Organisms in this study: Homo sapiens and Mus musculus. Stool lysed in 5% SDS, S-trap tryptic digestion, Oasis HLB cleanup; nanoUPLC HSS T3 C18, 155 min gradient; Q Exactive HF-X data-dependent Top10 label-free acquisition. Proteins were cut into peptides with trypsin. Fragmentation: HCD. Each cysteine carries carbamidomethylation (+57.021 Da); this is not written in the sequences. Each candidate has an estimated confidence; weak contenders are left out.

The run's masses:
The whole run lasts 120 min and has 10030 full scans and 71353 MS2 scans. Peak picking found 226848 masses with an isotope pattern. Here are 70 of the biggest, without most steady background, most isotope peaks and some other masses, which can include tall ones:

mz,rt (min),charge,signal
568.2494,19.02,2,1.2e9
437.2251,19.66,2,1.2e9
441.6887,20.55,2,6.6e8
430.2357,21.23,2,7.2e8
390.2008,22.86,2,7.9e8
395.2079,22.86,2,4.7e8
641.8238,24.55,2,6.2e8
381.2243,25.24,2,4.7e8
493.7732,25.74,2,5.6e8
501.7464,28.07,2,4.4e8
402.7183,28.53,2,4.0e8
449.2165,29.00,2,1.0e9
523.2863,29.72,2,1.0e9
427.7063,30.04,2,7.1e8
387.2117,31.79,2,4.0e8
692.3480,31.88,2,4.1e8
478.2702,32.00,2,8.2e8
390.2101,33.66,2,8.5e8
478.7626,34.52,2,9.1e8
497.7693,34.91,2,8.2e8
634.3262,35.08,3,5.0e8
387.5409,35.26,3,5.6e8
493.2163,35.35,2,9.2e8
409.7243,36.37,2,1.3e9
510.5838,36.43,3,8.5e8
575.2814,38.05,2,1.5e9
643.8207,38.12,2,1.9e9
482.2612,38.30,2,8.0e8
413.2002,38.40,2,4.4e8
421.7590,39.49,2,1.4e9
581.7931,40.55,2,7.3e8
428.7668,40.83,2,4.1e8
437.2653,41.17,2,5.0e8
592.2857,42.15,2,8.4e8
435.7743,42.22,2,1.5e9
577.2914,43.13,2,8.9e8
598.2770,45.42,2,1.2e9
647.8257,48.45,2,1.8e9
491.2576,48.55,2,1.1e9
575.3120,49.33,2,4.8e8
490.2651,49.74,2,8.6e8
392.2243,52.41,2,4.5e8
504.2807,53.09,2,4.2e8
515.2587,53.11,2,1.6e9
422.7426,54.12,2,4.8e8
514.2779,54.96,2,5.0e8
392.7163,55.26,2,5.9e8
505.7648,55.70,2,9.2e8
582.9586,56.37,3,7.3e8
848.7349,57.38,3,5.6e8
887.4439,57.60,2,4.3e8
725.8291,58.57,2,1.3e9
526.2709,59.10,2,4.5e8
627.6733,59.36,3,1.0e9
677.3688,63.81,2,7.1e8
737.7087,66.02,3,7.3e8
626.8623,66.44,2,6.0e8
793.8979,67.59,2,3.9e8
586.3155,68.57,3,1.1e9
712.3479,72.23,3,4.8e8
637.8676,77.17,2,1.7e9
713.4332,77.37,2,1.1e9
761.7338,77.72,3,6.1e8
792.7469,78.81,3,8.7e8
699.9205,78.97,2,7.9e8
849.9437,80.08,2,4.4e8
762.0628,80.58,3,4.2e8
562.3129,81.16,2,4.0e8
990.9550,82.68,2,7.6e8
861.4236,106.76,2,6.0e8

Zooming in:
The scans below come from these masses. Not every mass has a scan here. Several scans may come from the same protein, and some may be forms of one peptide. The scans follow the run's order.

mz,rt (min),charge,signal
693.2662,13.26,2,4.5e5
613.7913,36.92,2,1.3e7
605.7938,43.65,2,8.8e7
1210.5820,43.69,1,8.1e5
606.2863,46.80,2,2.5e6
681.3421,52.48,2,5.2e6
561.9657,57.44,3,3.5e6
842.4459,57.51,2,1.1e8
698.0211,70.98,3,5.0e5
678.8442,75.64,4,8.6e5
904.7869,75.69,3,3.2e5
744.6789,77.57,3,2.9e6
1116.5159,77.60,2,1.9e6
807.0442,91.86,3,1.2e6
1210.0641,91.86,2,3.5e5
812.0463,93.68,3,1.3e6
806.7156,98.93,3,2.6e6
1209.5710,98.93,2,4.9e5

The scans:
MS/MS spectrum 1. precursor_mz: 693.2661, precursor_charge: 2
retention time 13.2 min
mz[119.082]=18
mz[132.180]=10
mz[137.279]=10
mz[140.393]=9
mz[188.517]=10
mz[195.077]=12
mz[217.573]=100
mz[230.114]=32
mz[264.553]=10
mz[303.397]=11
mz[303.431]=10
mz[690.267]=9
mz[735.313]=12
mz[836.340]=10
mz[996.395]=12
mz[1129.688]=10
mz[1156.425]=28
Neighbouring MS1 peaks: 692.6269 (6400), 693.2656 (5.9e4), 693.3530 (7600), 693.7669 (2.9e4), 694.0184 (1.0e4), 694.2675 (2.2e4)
Match: TQCCTGEQCNK (90%)
Protein: EP1 (Lypd8l, Q6YI28, Mus musculus)
Assigned peaks:
y6: 735.313
y8 +CT: 996.395
y9 +C: 1156.425
b2 +TQ: 230.114

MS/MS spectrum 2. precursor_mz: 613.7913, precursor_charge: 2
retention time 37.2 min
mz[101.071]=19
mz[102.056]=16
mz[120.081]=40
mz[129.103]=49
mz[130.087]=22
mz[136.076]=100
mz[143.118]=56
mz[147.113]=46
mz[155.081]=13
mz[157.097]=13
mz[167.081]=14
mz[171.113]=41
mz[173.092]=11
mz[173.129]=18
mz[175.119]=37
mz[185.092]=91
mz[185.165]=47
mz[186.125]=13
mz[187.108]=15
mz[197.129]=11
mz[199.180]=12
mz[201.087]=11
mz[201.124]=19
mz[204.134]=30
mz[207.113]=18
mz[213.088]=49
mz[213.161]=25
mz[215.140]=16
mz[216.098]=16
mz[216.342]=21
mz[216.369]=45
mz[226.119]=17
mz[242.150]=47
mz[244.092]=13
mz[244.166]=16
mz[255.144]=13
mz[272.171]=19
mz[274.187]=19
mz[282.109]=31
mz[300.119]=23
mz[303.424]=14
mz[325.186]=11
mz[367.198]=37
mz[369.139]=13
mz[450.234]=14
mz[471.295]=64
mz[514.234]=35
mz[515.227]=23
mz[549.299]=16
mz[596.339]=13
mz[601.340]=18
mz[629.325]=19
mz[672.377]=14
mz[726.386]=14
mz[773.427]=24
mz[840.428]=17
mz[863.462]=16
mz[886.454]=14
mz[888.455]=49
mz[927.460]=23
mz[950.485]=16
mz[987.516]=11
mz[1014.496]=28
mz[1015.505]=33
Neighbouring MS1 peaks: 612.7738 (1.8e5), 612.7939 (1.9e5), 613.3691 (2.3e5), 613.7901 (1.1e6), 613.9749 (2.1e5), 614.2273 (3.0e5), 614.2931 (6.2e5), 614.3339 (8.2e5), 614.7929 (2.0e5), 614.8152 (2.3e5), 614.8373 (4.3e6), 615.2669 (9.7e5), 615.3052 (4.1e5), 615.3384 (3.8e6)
Match: DPSSNIVM(ox)YGK (99%)
Protein: EP1 (Lypd8l, Q6YI28, Mus musculus)
Assigned peaks:
y1 +K: 147.113
y2 +G: 204.134
y3 +Y: 367.198
y4 +M(ox): 514.234
y6 +IV: 726.386
y7 +N: 840.428
y8 +S: 927.460
y9 +S: 1014.496
b2 +DP: 213.088
b3 +S: 300.119
y1-H2O: 129.103
y1-NH3: 130.087
y2-H2O: 186.125
y2-NH3: 187.108
y4-CH4SO: 450.234
y8-CH4SO: 863.462
b3-H2O: 282.109
b4-H2O: 369.139
a2: 185.092
imm. Y: 136.076
y9 M+1: 1015.505

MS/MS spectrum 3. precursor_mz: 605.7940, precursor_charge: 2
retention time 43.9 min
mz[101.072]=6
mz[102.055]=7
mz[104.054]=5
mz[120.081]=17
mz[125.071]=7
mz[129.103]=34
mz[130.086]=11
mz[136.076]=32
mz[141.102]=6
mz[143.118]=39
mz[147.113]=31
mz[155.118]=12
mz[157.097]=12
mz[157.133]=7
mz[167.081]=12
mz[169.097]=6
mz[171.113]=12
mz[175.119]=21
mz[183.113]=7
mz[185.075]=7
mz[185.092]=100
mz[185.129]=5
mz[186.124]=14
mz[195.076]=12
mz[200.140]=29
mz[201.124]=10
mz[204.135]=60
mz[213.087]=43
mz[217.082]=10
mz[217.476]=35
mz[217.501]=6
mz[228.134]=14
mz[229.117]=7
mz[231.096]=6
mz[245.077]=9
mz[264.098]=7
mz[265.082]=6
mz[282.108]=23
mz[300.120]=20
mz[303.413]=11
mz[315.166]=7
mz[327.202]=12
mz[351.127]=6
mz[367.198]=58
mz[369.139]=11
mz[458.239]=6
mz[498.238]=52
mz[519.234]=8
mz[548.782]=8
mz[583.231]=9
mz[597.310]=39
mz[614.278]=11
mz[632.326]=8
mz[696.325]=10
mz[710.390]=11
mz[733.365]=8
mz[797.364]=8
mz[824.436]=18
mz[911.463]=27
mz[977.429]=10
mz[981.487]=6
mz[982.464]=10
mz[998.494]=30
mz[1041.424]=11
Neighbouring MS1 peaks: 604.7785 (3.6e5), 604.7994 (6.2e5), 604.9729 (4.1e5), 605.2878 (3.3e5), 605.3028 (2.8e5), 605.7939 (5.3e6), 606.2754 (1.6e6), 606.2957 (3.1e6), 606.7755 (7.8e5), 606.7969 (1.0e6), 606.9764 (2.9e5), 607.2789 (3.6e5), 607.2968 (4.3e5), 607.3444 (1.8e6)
Relative to scan 2, this peptide measures about 15.99 Da lighter. Shared peaks include that scan's b2, b3, y1, y2 and y3. Shifted by that mass: scan 2's y4 to 498.238, y6 to 710.390, y7 to 824.436, y8 to 911.463, y9 to 998.494.
Match: DPSSNIVMYGK (99%)
Protein: EP1 (Lypd8l, Q6YI28, Mus musculus)
Assigned peaks:
y1 +K: 147.113
y2 +G: 204.135
y3 +Y: 367.198
y4 +M: 498.238
y5 +V: 597.310
y6 +I: 710.390
y7 +N: 824.436
y8 +S: 911.463
y9 +S: 998.494
b2 +DP: 213.087
b3 +S: 300.120
b6 +SNI: 614.278
y1-H2O: 129.103
y1-NH3: 130.086
y2-H2O: 186.124
b2-H2O: 195.076
b3-H2O: 282.108
b4-H2O: 369.139
b7-NH3: 696.325
a2: 185.092
NI-CO internal: 200.140
NI internal: 228.134
SNI internal: 315.166
NIV internal: 327.202
imm. M: 104.054
imm. Y: 136.076

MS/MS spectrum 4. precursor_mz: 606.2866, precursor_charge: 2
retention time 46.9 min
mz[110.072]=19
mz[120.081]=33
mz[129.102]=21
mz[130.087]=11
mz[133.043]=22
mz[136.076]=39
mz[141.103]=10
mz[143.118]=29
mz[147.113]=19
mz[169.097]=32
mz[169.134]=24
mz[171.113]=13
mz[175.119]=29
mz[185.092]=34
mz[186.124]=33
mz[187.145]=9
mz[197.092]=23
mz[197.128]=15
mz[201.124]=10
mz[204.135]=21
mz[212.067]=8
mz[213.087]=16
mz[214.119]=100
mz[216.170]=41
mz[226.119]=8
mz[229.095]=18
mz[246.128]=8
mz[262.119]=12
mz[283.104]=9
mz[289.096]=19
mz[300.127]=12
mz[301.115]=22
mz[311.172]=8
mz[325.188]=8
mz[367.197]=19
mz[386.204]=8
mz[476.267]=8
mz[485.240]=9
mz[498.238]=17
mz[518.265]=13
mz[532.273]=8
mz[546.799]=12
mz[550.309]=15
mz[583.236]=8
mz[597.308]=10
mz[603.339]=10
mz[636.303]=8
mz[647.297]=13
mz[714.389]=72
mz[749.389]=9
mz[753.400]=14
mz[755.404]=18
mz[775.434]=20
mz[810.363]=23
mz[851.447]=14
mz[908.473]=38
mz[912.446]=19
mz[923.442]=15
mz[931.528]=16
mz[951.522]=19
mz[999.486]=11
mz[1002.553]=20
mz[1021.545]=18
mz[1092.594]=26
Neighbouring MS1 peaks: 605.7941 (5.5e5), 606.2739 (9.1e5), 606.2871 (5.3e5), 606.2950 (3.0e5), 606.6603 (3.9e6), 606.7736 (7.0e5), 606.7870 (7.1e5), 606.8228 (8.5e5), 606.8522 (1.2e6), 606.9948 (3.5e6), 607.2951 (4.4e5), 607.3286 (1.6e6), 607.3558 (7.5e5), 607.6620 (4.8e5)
Compared with scan 3, this peptide measures about 0.99 Da heavier. Recurring here: that scan's b2, y1, y2, y3, y4 and y5. Shifted by that mass: that scan's y8 to 912.446, y9 to 999.486.
Match: DPSSN(deam)IVMYGK (95%)
Protein: EP1 (Lypd8l, Q6YI28, Mus musculus)
Assigned peaks:
y1 +K: 147.113
y2 +G: 204.135
y3 +Y: 367.197
y4 +M: 498.238
y5 +V: 597.308
y8 +SN(deam)I: 912.446
y9 +S: 999.486
b2 +DP: 213.087
y1-H2O: 129.102
y1-NH3: 130.087
y2-H2O: 186.124
a2: 185.092
imm. Y: 136.076

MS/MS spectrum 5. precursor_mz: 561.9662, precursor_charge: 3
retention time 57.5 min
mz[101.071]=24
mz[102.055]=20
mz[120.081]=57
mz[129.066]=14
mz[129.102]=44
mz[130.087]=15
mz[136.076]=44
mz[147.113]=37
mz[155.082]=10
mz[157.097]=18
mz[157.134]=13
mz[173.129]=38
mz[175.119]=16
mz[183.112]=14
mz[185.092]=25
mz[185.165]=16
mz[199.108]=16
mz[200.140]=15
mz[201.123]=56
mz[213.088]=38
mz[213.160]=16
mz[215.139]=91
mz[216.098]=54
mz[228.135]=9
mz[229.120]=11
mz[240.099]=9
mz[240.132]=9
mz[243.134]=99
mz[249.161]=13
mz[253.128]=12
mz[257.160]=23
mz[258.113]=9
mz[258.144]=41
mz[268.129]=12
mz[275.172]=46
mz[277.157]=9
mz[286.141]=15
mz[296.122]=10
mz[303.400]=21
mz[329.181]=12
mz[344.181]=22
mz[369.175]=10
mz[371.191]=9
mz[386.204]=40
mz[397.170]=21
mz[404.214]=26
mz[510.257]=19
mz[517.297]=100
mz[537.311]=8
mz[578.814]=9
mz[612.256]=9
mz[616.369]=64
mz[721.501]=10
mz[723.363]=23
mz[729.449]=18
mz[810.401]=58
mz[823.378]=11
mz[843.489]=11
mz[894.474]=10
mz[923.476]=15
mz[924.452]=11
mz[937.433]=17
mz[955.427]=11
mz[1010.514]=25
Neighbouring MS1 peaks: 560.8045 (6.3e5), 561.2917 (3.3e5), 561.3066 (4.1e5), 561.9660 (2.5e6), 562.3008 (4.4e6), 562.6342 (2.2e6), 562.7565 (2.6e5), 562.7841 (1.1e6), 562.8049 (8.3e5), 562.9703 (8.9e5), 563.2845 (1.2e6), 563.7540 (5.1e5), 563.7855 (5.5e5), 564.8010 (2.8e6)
Match: LETPSPDTNLVLEQK (99%)
Protein: EP1 (Lypd8l, Q6YI28, Mus musculus)
Assigned peaks:
y1 +K: 147.113
y2 +Q: 275.172
y3 +E: 404.214
y4 +L: 517.297
y5 +V: 616.369
y6 +L: 729.449
y7 +N: 843.489
y10(2+) +PDT: 578.814
b2 +LE: 243.134
b3 +T: 344.181
b9: 955.427
y1-H2O: 129.102
y1-NH3: 130.087
y2-H2O: 257.160
y2-NH3: 258.144
y3-H2O: 386.204
b5-H2O: 510.257
b8-H2O: 823.378
b9-H2O: 937.433
a2: 215.139
PS-CO internal: 157.097
PS internal: 185.092
LV-CO internal: 185.165
TP internal: 199.108
NL-CO internal: 200.140
PD internal: 213.088
LV internal: 213.160
TN internal: 216.098
NL internal: 228.135
TPS-H2O internal: 268.129
TPS internal: 286.141
TNL internal: 329.181
LEQ internal: 371.191
PSPD internal: 397.170
imm. Q: 101.071
imm. E: 102.055

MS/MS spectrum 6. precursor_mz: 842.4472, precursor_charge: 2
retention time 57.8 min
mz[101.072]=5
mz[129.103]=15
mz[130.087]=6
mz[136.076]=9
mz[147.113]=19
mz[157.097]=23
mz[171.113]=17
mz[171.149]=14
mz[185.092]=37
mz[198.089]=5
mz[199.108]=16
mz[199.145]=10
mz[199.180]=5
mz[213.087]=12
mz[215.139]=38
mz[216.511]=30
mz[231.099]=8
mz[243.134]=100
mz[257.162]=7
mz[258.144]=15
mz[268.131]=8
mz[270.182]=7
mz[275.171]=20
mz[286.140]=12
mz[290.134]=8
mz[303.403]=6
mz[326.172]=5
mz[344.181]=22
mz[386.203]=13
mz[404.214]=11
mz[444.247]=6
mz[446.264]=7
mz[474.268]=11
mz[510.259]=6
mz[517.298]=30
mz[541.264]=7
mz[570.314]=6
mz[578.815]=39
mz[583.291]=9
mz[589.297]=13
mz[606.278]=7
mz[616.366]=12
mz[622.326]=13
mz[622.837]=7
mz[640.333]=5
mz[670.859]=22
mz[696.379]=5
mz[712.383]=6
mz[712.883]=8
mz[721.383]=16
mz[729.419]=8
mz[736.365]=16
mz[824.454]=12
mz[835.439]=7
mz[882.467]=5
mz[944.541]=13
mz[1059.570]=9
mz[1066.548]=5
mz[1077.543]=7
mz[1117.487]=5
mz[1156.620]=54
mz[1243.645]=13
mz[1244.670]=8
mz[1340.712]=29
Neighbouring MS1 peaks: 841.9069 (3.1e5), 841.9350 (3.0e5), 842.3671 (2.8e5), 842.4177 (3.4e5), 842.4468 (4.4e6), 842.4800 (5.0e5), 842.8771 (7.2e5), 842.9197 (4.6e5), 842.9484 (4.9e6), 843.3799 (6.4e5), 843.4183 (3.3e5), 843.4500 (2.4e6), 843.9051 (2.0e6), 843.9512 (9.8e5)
The same neutral mass as scan 5, at another charge and at about the same time. The peaks in common include that scan's b2, b3, y1, y2, y3, y4, y5 and y10(2+).
Match: LETPSPDTNLVLEQK (99%)
Protein: EP1 (Lypd8l, Q6YI28, Mus musculus)
Assigned peaks:
y1 +K: 147.113
y2 +Q: 275.171
y3 +E: 404.214
y4 +L: 517.298
y5 +V: 616.366
y8 +TNL: 944.541
y9 +D: 1059.570
y10 +P: 1156.620
y10(2+): 578.815
y11 +S: 1243.645
y11(2+): 622.326
y12 +P: 1340.712
y12(2+): 670.859
y13(2+) +T: 721.383
b2 +LE: 243.134
b3 +T: 344.181
y1-H2O: 129.103
y1-NH3: 130.087
y2-H2O: 257.162
y2-NH3: 258.144
y3-H2O: 386.203
b3-H2O: 326.172
b5-H2O: 510.259
a2: 215.139
PS-CO internal: 157.097
TP-CO internal: 171.113
PS internal: 185.092
TP internal: 199.108
PD internal: 213.087
ET internal: 231.099
TPS-H2O internal: 268.131
TPS internal: 286.140
PDTNL internal: 541.264
PDTNLV internal: 640.333
imm. Q: 101.072

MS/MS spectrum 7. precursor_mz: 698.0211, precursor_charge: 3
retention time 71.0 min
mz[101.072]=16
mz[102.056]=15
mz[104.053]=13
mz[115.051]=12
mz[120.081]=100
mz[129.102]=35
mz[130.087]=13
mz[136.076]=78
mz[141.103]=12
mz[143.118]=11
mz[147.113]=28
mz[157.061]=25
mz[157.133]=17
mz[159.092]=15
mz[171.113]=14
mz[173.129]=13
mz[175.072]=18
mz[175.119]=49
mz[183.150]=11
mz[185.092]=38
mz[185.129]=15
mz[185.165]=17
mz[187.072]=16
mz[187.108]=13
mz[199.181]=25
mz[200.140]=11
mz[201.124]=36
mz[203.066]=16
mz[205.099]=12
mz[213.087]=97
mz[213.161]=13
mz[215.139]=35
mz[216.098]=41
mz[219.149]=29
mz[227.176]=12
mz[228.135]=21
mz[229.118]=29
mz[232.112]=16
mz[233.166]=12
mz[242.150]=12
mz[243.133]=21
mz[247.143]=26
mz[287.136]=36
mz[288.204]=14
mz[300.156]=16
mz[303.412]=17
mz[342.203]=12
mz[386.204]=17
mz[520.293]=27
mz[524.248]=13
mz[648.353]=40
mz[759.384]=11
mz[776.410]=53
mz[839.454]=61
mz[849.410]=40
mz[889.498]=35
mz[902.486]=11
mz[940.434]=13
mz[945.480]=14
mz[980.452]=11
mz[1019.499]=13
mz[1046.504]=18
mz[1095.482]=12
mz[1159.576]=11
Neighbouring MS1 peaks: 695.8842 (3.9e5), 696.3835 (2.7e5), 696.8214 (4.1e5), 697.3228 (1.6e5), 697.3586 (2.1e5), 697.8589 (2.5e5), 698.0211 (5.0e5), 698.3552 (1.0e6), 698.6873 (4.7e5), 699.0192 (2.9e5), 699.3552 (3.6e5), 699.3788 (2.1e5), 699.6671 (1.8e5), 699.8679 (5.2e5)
Match: SDPDPSTKDFLLQQTMLR (90%)
Protein: Lactoylglutathione lyase (Glo1, Q9CPU0, Mus musculus)
Assigned peaks:
y1 +R: 175.119
y2 +L: 288.204
y4 +TM: 520.293
y5 +Q: 648.353
y6 +Q: 776.410
y7 +L: 889.498
y14(2+): 839.454
b2 +SD: 203.066
y6-NH3: 759.384
a2: 175.072
imm. Q: 101.072
imm. M: 104.053
imm. F: 120.081

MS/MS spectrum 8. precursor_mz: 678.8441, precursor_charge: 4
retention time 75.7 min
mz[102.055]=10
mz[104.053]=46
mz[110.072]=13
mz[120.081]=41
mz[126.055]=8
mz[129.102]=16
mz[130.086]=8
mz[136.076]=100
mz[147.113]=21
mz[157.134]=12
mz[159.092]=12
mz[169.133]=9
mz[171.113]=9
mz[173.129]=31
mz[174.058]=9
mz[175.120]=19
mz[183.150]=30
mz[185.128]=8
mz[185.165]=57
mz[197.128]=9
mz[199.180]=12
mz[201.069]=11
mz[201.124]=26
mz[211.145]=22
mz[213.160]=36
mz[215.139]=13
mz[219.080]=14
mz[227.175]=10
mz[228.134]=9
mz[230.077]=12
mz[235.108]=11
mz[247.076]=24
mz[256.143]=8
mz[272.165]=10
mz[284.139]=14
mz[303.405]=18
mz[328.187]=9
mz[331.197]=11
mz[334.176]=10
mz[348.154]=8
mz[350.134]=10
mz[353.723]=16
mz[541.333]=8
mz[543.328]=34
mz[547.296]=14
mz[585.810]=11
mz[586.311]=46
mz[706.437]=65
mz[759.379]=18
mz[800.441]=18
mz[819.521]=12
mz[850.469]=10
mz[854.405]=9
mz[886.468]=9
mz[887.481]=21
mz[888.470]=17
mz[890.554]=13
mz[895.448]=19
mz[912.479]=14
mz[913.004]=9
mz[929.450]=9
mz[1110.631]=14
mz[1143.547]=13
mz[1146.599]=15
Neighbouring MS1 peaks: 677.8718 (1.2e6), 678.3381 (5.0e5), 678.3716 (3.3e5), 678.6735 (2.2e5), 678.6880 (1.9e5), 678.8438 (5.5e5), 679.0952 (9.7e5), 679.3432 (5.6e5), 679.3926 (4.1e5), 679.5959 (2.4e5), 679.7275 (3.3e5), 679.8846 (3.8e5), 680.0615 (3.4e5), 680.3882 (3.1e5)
Match: MDSGDGVTHTVPIYEGYALPHAILR (90%)
Protein: Actin, cytoplasmic 2 (Actg1, P63260, Mus musculus) (or a close relative)
Assigned peaks:
y1 +R: 175.120
y6: 706.437
y6(2+): 353.723
y7 +L: 819.521
y8 +A: 890.554
y10 +GY: 1110.631
b2 +MD: 247.076
a2: 219.080
GDG internal: 230.077
YEG internal: 350.134
imm. E: 102.055
imm. M: 104.053
imm. H: 110.072
imm. Y: 136.076

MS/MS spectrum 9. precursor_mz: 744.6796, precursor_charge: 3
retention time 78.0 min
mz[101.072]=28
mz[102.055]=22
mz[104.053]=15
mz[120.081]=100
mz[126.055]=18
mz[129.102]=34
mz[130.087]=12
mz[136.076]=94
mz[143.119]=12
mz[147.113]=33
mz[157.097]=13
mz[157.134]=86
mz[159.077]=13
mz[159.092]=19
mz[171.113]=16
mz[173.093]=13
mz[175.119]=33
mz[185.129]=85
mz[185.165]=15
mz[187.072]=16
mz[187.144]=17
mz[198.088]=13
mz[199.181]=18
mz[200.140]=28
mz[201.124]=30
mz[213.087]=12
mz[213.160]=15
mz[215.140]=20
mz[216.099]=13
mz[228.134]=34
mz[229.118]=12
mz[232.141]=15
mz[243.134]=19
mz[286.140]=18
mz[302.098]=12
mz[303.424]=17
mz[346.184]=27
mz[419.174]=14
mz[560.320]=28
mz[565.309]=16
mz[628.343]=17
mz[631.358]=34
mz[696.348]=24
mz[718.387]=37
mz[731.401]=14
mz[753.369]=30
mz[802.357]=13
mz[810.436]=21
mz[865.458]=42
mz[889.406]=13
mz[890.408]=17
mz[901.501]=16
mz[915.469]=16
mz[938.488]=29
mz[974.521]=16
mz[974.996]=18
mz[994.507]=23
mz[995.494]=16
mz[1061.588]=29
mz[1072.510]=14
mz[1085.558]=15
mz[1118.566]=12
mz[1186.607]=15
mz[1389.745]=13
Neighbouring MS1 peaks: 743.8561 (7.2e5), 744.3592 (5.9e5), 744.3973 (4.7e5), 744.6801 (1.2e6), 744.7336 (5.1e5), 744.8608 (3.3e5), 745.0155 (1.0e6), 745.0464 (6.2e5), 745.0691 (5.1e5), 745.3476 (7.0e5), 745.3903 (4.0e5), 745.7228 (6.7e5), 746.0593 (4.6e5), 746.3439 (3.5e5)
Match: GCASYQNLCALEFSATLGNR (90%)
Protein: EP1 (Lypd8l, Q6YI28, Mus musculus)
Assigned peaks:
y1 +R: 175.119
y3 +GN: 346.184
y5 +TL: 560.320
y6 +A: 631.358
y7 +S: 718.387
y8 +F: 865.458
y9 +E: 994.507
imm. Q: 101.072
imm. E: 102.055
imm. F: 120.081
imm. Y: 136.076

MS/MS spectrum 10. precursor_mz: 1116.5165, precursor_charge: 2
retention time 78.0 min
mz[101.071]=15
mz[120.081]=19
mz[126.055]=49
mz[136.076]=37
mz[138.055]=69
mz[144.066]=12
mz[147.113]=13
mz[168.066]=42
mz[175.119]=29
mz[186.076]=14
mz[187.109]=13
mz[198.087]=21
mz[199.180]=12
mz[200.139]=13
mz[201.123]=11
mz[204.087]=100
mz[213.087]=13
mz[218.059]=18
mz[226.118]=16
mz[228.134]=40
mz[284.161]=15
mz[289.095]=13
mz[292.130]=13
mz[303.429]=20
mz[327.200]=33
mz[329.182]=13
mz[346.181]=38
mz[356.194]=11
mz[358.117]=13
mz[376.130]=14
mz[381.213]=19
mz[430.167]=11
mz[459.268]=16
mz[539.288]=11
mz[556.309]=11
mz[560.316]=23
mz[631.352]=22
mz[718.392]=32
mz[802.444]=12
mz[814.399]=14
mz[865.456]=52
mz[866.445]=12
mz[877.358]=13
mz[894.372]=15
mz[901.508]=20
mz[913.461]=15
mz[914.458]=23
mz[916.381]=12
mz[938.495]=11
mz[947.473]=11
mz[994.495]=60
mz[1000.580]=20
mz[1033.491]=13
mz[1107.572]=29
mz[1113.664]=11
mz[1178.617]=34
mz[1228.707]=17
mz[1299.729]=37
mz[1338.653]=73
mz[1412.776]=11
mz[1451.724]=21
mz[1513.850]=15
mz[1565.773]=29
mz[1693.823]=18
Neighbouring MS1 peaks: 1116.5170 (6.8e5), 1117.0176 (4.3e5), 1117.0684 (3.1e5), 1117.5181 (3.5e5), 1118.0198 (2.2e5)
The same neutral mass as scan 9, at another charge and at about the same time. The peaks in common include scan 9's y1, y3, y5, y6, y7, y8 and y9.
Match: GCASYQNLCALEFSATLGNR (99%)
Protein: EP1 (Lypd8l, Q6YI28, Mus musculus)
Assigned peaks:
y1 +R: 175.119
y3 +GN: 346.181
y4 +L: 459.268
y5 +T: 560.316
y6 +A: 631.352
y7 +S: 718.392
y8 +F: 865.456
y9 +E: 994.495
y10 +L: 1107.572
y11 +A: 1178.617
y12 +C: 1338.653
y13 +L: 1451.724
y14 +N: 1565.773
y15 +Q: 1693.823
b2 +GC: 218.059
b3 +A: 289.095
b4 +S: 376.130
b8: 894.372
b4-H2O: 358.117
b8-NH3: 877.358
NL-CO internal: 200.139
NL internal: 228.134
YQ internal: 292.130
QNL internal: 356.194
imm. Q: 101.071
imm. F: 120.081
imm. Y: 136.076

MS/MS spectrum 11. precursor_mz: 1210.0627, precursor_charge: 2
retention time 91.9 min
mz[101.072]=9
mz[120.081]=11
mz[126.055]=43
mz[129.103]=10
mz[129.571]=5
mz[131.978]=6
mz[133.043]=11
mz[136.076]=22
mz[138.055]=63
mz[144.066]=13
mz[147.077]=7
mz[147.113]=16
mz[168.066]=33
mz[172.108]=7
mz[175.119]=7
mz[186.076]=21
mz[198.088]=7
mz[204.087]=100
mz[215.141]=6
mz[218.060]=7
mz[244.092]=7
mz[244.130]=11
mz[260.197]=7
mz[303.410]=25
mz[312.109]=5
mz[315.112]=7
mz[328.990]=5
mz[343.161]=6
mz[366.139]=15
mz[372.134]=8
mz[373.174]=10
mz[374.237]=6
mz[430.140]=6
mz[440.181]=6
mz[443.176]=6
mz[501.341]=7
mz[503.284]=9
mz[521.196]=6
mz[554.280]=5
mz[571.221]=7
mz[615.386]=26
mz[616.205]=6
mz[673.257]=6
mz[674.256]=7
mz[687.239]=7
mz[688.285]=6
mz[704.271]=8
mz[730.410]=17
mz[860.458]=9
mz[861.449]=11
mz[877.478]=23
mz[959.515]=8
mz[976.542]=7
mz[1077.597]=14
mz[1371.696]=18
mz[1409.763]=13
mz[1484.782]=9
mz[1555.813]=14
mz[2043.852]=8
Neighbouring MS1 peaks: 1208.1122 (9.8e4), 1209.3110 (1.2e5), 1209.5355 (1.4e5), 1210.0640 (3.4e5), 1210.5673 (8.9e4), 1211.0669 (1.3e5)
Match: GCATENACALYMTVFN(deam)NIQIK (90%) or GCATENACALYMTVFNN(deam)IQIK (10%)
Protein: EP1 (Lypd8l, Q6YI28, Mus musculus)
Assigned peaks (top candidate):
y1 +K: 147.113
y2 +I: 260.197
y4 +IQ: 501.341
y5 +N: 615.386
y6 +N(deam): 730.410
y7 +F: 877.478
y8 +V: 976.542
y9 +T: 1077.597
y11 +YM: 1371.696
y12 +L: 1484.782
y13 +A: 1555.813
b2 +GC: 218.060
b7: 704.271
y1-H2O: 129.103
y7-NH3: 860.458
y8-NH3: 959.515
b4-H2O: 372.134
b6-NH3: 616.205
b7-NH3: 687.239
N(deam)NI internal: 343.161
imm. Q: 101.072
imm. F: 120.081
imm. C(cam): 133.043
imm. Y: 136.076

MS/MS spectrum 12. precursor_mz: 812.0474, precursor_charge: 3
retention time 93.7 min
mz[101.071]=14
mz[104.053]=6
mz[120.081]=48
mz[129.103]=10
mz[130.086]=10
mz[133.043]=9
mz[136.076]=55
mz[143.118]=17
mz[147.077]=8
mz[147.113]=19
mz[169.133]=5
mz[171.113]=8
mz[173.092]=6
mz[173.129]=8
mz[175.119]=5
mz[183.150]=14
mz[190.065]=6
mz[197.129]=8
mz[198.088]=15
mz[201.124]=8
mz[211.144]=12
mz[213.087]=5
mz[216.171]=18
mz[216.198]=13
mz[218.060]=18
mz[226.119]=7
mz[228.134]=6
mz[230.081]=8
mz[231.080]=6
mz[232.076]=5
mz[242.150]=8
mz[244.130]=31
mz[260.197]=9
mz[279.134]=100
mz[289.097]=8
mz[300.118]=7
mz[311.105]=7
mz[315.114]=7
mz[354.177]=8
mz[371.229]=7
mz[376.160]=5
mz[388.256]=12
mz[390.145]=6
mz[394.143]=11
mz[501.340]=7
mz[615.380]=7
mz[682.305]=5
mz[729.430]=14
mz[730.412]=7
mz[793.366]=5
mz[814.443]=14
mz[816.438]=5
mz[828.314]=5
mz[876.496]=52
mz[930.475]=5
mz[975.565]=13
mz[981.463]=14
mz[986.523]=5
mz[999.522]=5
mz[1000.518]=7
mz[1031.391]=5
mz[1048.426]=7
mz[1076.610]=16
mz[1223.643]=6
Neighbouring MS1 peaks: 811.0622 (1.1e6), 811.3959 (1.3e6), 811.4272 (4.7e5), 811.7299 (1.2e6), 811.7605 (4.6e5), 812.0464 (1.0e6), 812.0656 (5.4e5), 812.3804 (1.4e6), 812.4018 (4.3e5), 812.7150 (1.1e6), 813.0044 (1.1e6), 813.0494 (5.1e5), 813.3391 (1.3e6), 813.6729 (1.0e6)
Compared with scan 11, this peptide measures about 15.01 Da heavier. Recurring here: scan 11's b2, y1, y2, y4 and y5.
Match: GCATENACALYM(ox)TVFNNIQIK (99%)
Protein: EP1 (Lypd8l, Q6YI28, Mus musculus)
Assigned peaks:
y1 +K: 147.113
y2 +I: 260.197
y3 +Q: 388.256
y4 +I: 501.340
y5 +N: 615.380
y6 +N: 729.430
y7 +F: 876.496
y8 +V: 975.565
y9 +T: 1076.610
y10 +M(ox): 1223.643
b2 +GC: 218.060
b3 +A: 289.097
b4 +T: 390.145
b10: 1048.426
y1-H2O: 129.103
y1-NH3: 130.086
y3-NH3: 371.229
b10-NH3: 1031.391
a2: 190.065
AT internal: 173.092
TV-CO internal: 173.129
TV internal: 201.124
NI internal: 228.134
CA internal: 232.076
IQ internal: 242.150
YM(ox) internal: 311.105
FNN internal: 376.160
imm. Q: 101.071
imm. M: 104.053
imm. F: 120.081
imm. C(cam): 133.043
imm. Y: 136.076

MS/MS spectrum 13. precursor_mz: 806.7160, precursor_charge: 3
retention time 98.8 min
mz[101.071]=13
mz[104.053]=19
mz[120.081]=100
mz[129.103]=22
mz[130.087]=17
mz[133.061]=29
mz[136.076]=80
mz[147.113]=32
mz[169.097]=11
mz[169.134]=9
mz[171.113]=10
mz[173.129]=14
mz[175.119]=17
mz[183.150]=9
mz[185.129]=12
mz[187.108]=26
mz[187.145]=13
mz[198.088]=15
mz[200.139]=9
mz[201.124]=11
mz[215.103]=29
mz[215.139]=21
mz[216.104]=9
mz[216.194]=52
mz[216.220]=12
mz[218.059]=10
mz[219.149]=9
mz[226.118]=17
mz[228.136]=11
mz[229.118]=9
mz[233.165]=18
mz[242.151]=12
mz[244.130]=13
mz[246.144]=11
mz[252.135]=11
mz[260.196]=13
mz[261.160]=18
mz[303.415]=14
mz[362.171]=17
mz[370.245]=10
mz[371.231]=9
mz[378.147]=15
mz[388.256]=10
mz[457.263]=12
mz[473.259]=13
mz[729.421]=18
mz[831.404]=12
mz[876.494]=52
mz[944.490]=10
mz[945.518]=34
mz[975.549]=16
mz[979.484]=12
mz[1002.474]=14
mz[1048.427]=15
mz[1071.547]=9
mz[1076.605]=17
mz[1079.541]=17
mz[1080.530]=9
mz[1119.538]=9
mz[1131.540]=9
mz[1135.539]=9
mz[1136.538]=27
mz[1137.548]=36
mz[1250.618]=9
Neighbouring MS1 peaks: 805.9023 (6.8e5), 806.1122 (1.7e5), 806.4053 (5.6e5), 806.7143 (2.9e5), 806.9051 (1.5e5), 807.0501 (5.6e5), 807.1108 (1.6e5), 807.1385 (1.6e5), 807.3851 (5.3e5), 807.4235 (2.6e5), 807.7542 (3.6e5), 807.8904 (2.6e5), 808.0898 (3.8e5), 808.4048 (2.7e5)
Relative to scan 11, the neutral mass is about 0.98 Da lighter. The peaks in common include that scan's b2, y1 and y2. Moved by the same mass: scan 11's y6 to 729.421, y7 to 876.494, y8 to 975.549, y9 to 1076.605.
Match: GCATENACALYMTVFNNIQIK (90%)
Protein: EP1 (Lypd8l, Q6YI28, Mus musculus)
Assigned peaks:
y1 +K: 147.113
y2 +I: 260.196
y3 +Q: 388.256
y6 +NNI: 729.421
y7 +F: 876.494
y8 +V: 975.549
y9 +T: 1076.605
b2 +GC: 218.059
b10: 1048.427
y1-H2O: 129.103
y1-NH3: 130.087
y3-H2O: 370.245
y3-NH3: 371.231
imm. Q: 101.071
imm. M: 104.053
imm. F: 120.081
imm. Y: 136.076

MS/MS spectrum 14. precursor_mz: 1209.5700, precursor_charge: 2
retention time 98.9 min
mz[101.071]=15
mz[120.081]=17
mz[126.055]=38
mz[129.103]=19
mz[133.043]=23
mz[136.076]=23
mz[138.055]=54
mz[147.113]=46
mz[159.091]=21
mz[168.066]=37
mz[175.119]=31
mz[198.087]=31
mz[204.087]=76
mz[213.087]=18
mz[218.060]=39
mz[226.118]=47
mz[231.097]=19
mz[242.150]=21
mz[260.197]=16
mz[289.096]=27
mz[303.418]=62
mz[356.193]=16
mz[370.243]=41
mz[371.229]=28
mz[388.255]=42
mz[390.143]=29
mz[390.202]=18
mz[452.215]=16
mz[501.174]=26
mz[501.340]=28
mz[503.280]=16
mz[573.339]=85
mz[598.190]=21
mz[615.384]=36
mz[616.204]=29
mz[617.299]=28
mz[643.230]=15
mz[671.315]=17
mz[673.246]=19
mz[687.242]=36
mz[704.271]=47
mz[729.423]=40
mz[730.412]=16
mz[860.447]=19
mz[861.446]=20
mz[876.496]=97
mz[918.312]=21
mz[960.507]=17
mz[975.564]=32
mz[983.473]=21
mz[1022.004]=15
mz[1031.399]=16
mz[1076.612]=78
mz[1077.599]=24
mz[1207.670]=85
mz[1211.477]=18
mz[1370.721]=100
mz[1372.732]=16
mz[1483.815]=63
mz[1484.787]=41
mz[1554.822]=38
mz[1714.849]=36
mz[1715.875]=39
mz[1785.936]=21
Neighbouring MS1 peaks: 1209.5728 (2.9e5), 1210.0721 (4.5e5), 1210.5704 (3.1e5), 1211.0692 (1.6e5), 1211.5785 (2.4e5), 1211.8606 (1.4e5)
The same neutral mass as scan 13, at another charge and at about the same time. Recurring here: scan 13's b2, y1, y2, y3, y6, y7, y8 and y9.
Match: GCATENACALYMTVFNNIQIK (99%)
Protein: EP1 (Lypd8l, Q6YI28, Mus musculus)
Assigned peaks:
y1 +K: 147.113
y2 +I: 260.197
y3 +Q: 388.255
y4 +I: 501.340
y5 +N: 615.384
y6 +N: 729.423
y7 +F: 876.496
y8 +V: 975.564
y9 +T: 1076.612
y10 +M: 1207.670
y11 +Y: 1370.721
y12 +L: 1483.815
y13 +A: 1554.822
y14 +C: 1714.849
y15 +A: 1785.936
b2 +GC: 218.060
b3 +A: 289.096
b4 +T: 390.143
b7 +ENA: 704.271
b11: 1211.477
y1-H2O: 129.103
y3-H2O: 370.243
y3-NH3: 371.229
b5-H2O: 501.174
b6-NH3: 616.204
b7-NH3: 687.242
b9-NH3: 918.312
b10-NH3: 1031.399
TE-H2O internal: 213.087
TE internal: 231.097
IQ internal: 242.150
NIQ internal: 356.193
imm. Q: 101.071
imm. F: 120.081
imm. C(cam): 133.043
imm. Y: 136.076

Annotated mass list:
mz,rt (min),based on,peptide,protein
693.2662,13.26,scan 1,TQCCTGEQCNK,Lypd8l
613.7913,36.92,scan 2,DPSSNIVM(ox)YGK,Lypd8l
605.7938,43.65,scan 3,DPSSNIVMYGK,Lypd8l
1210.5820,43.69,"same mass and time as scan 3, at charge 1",DPSSNIVMYGK,Lypd8l
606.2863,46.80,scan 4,DPSSN(deam)IVMYGK,Lypd8l
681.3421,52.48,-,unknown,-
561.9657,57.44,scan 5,LETPSPDTNLVLEQK,Lypd8l
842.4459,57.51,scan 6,LETPSPDTNLVLEQK,Lypd8l
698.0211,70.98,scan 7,SDPDPSTKDFLLQQTMLR,Glo1
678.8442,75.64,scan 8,MDSGDGVTHTVPIYEGYALPHAILR,Actg1 (or a close relative)
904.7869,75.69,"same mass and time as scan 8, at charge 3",MDSGDGVTHTVPIYEGYALPHAILR,Actg1 (or a close relative)
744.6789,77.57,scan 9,GCASYQNLCALEFSATLGNR,Lypd8l
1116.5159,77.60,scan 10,GCASYQNLCALEFSATLGNR,Lypd8l
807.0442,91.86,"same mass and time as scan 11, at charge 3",GCATENACALYMTVFN(deam)NIQIK (site uncertain),Lypd8l
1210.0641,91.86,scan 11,GCATENACALYMTVFN(deam)NIQIK (site uncertain),Lypd8l
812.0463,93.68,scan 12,GCATENACALYM(ox)TVFNNIQIK,Lypd8l
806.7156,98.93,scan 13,GCATENACALYMTVFNNIQIK,Lypd8l
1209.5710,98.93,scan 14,GCATENACALYMTVFNNIQIK,Lypd8l

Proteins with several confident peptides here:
- Scans 1, 2, 3, 4, 5, 6, 9, 10, 11, 12, 13 and 14: 5 peptides of EP1 (Lypd8l, Q6YI28, Mus musculus). These scans cover residues 59-93, 100-110 and 160-191 of its 220 residues.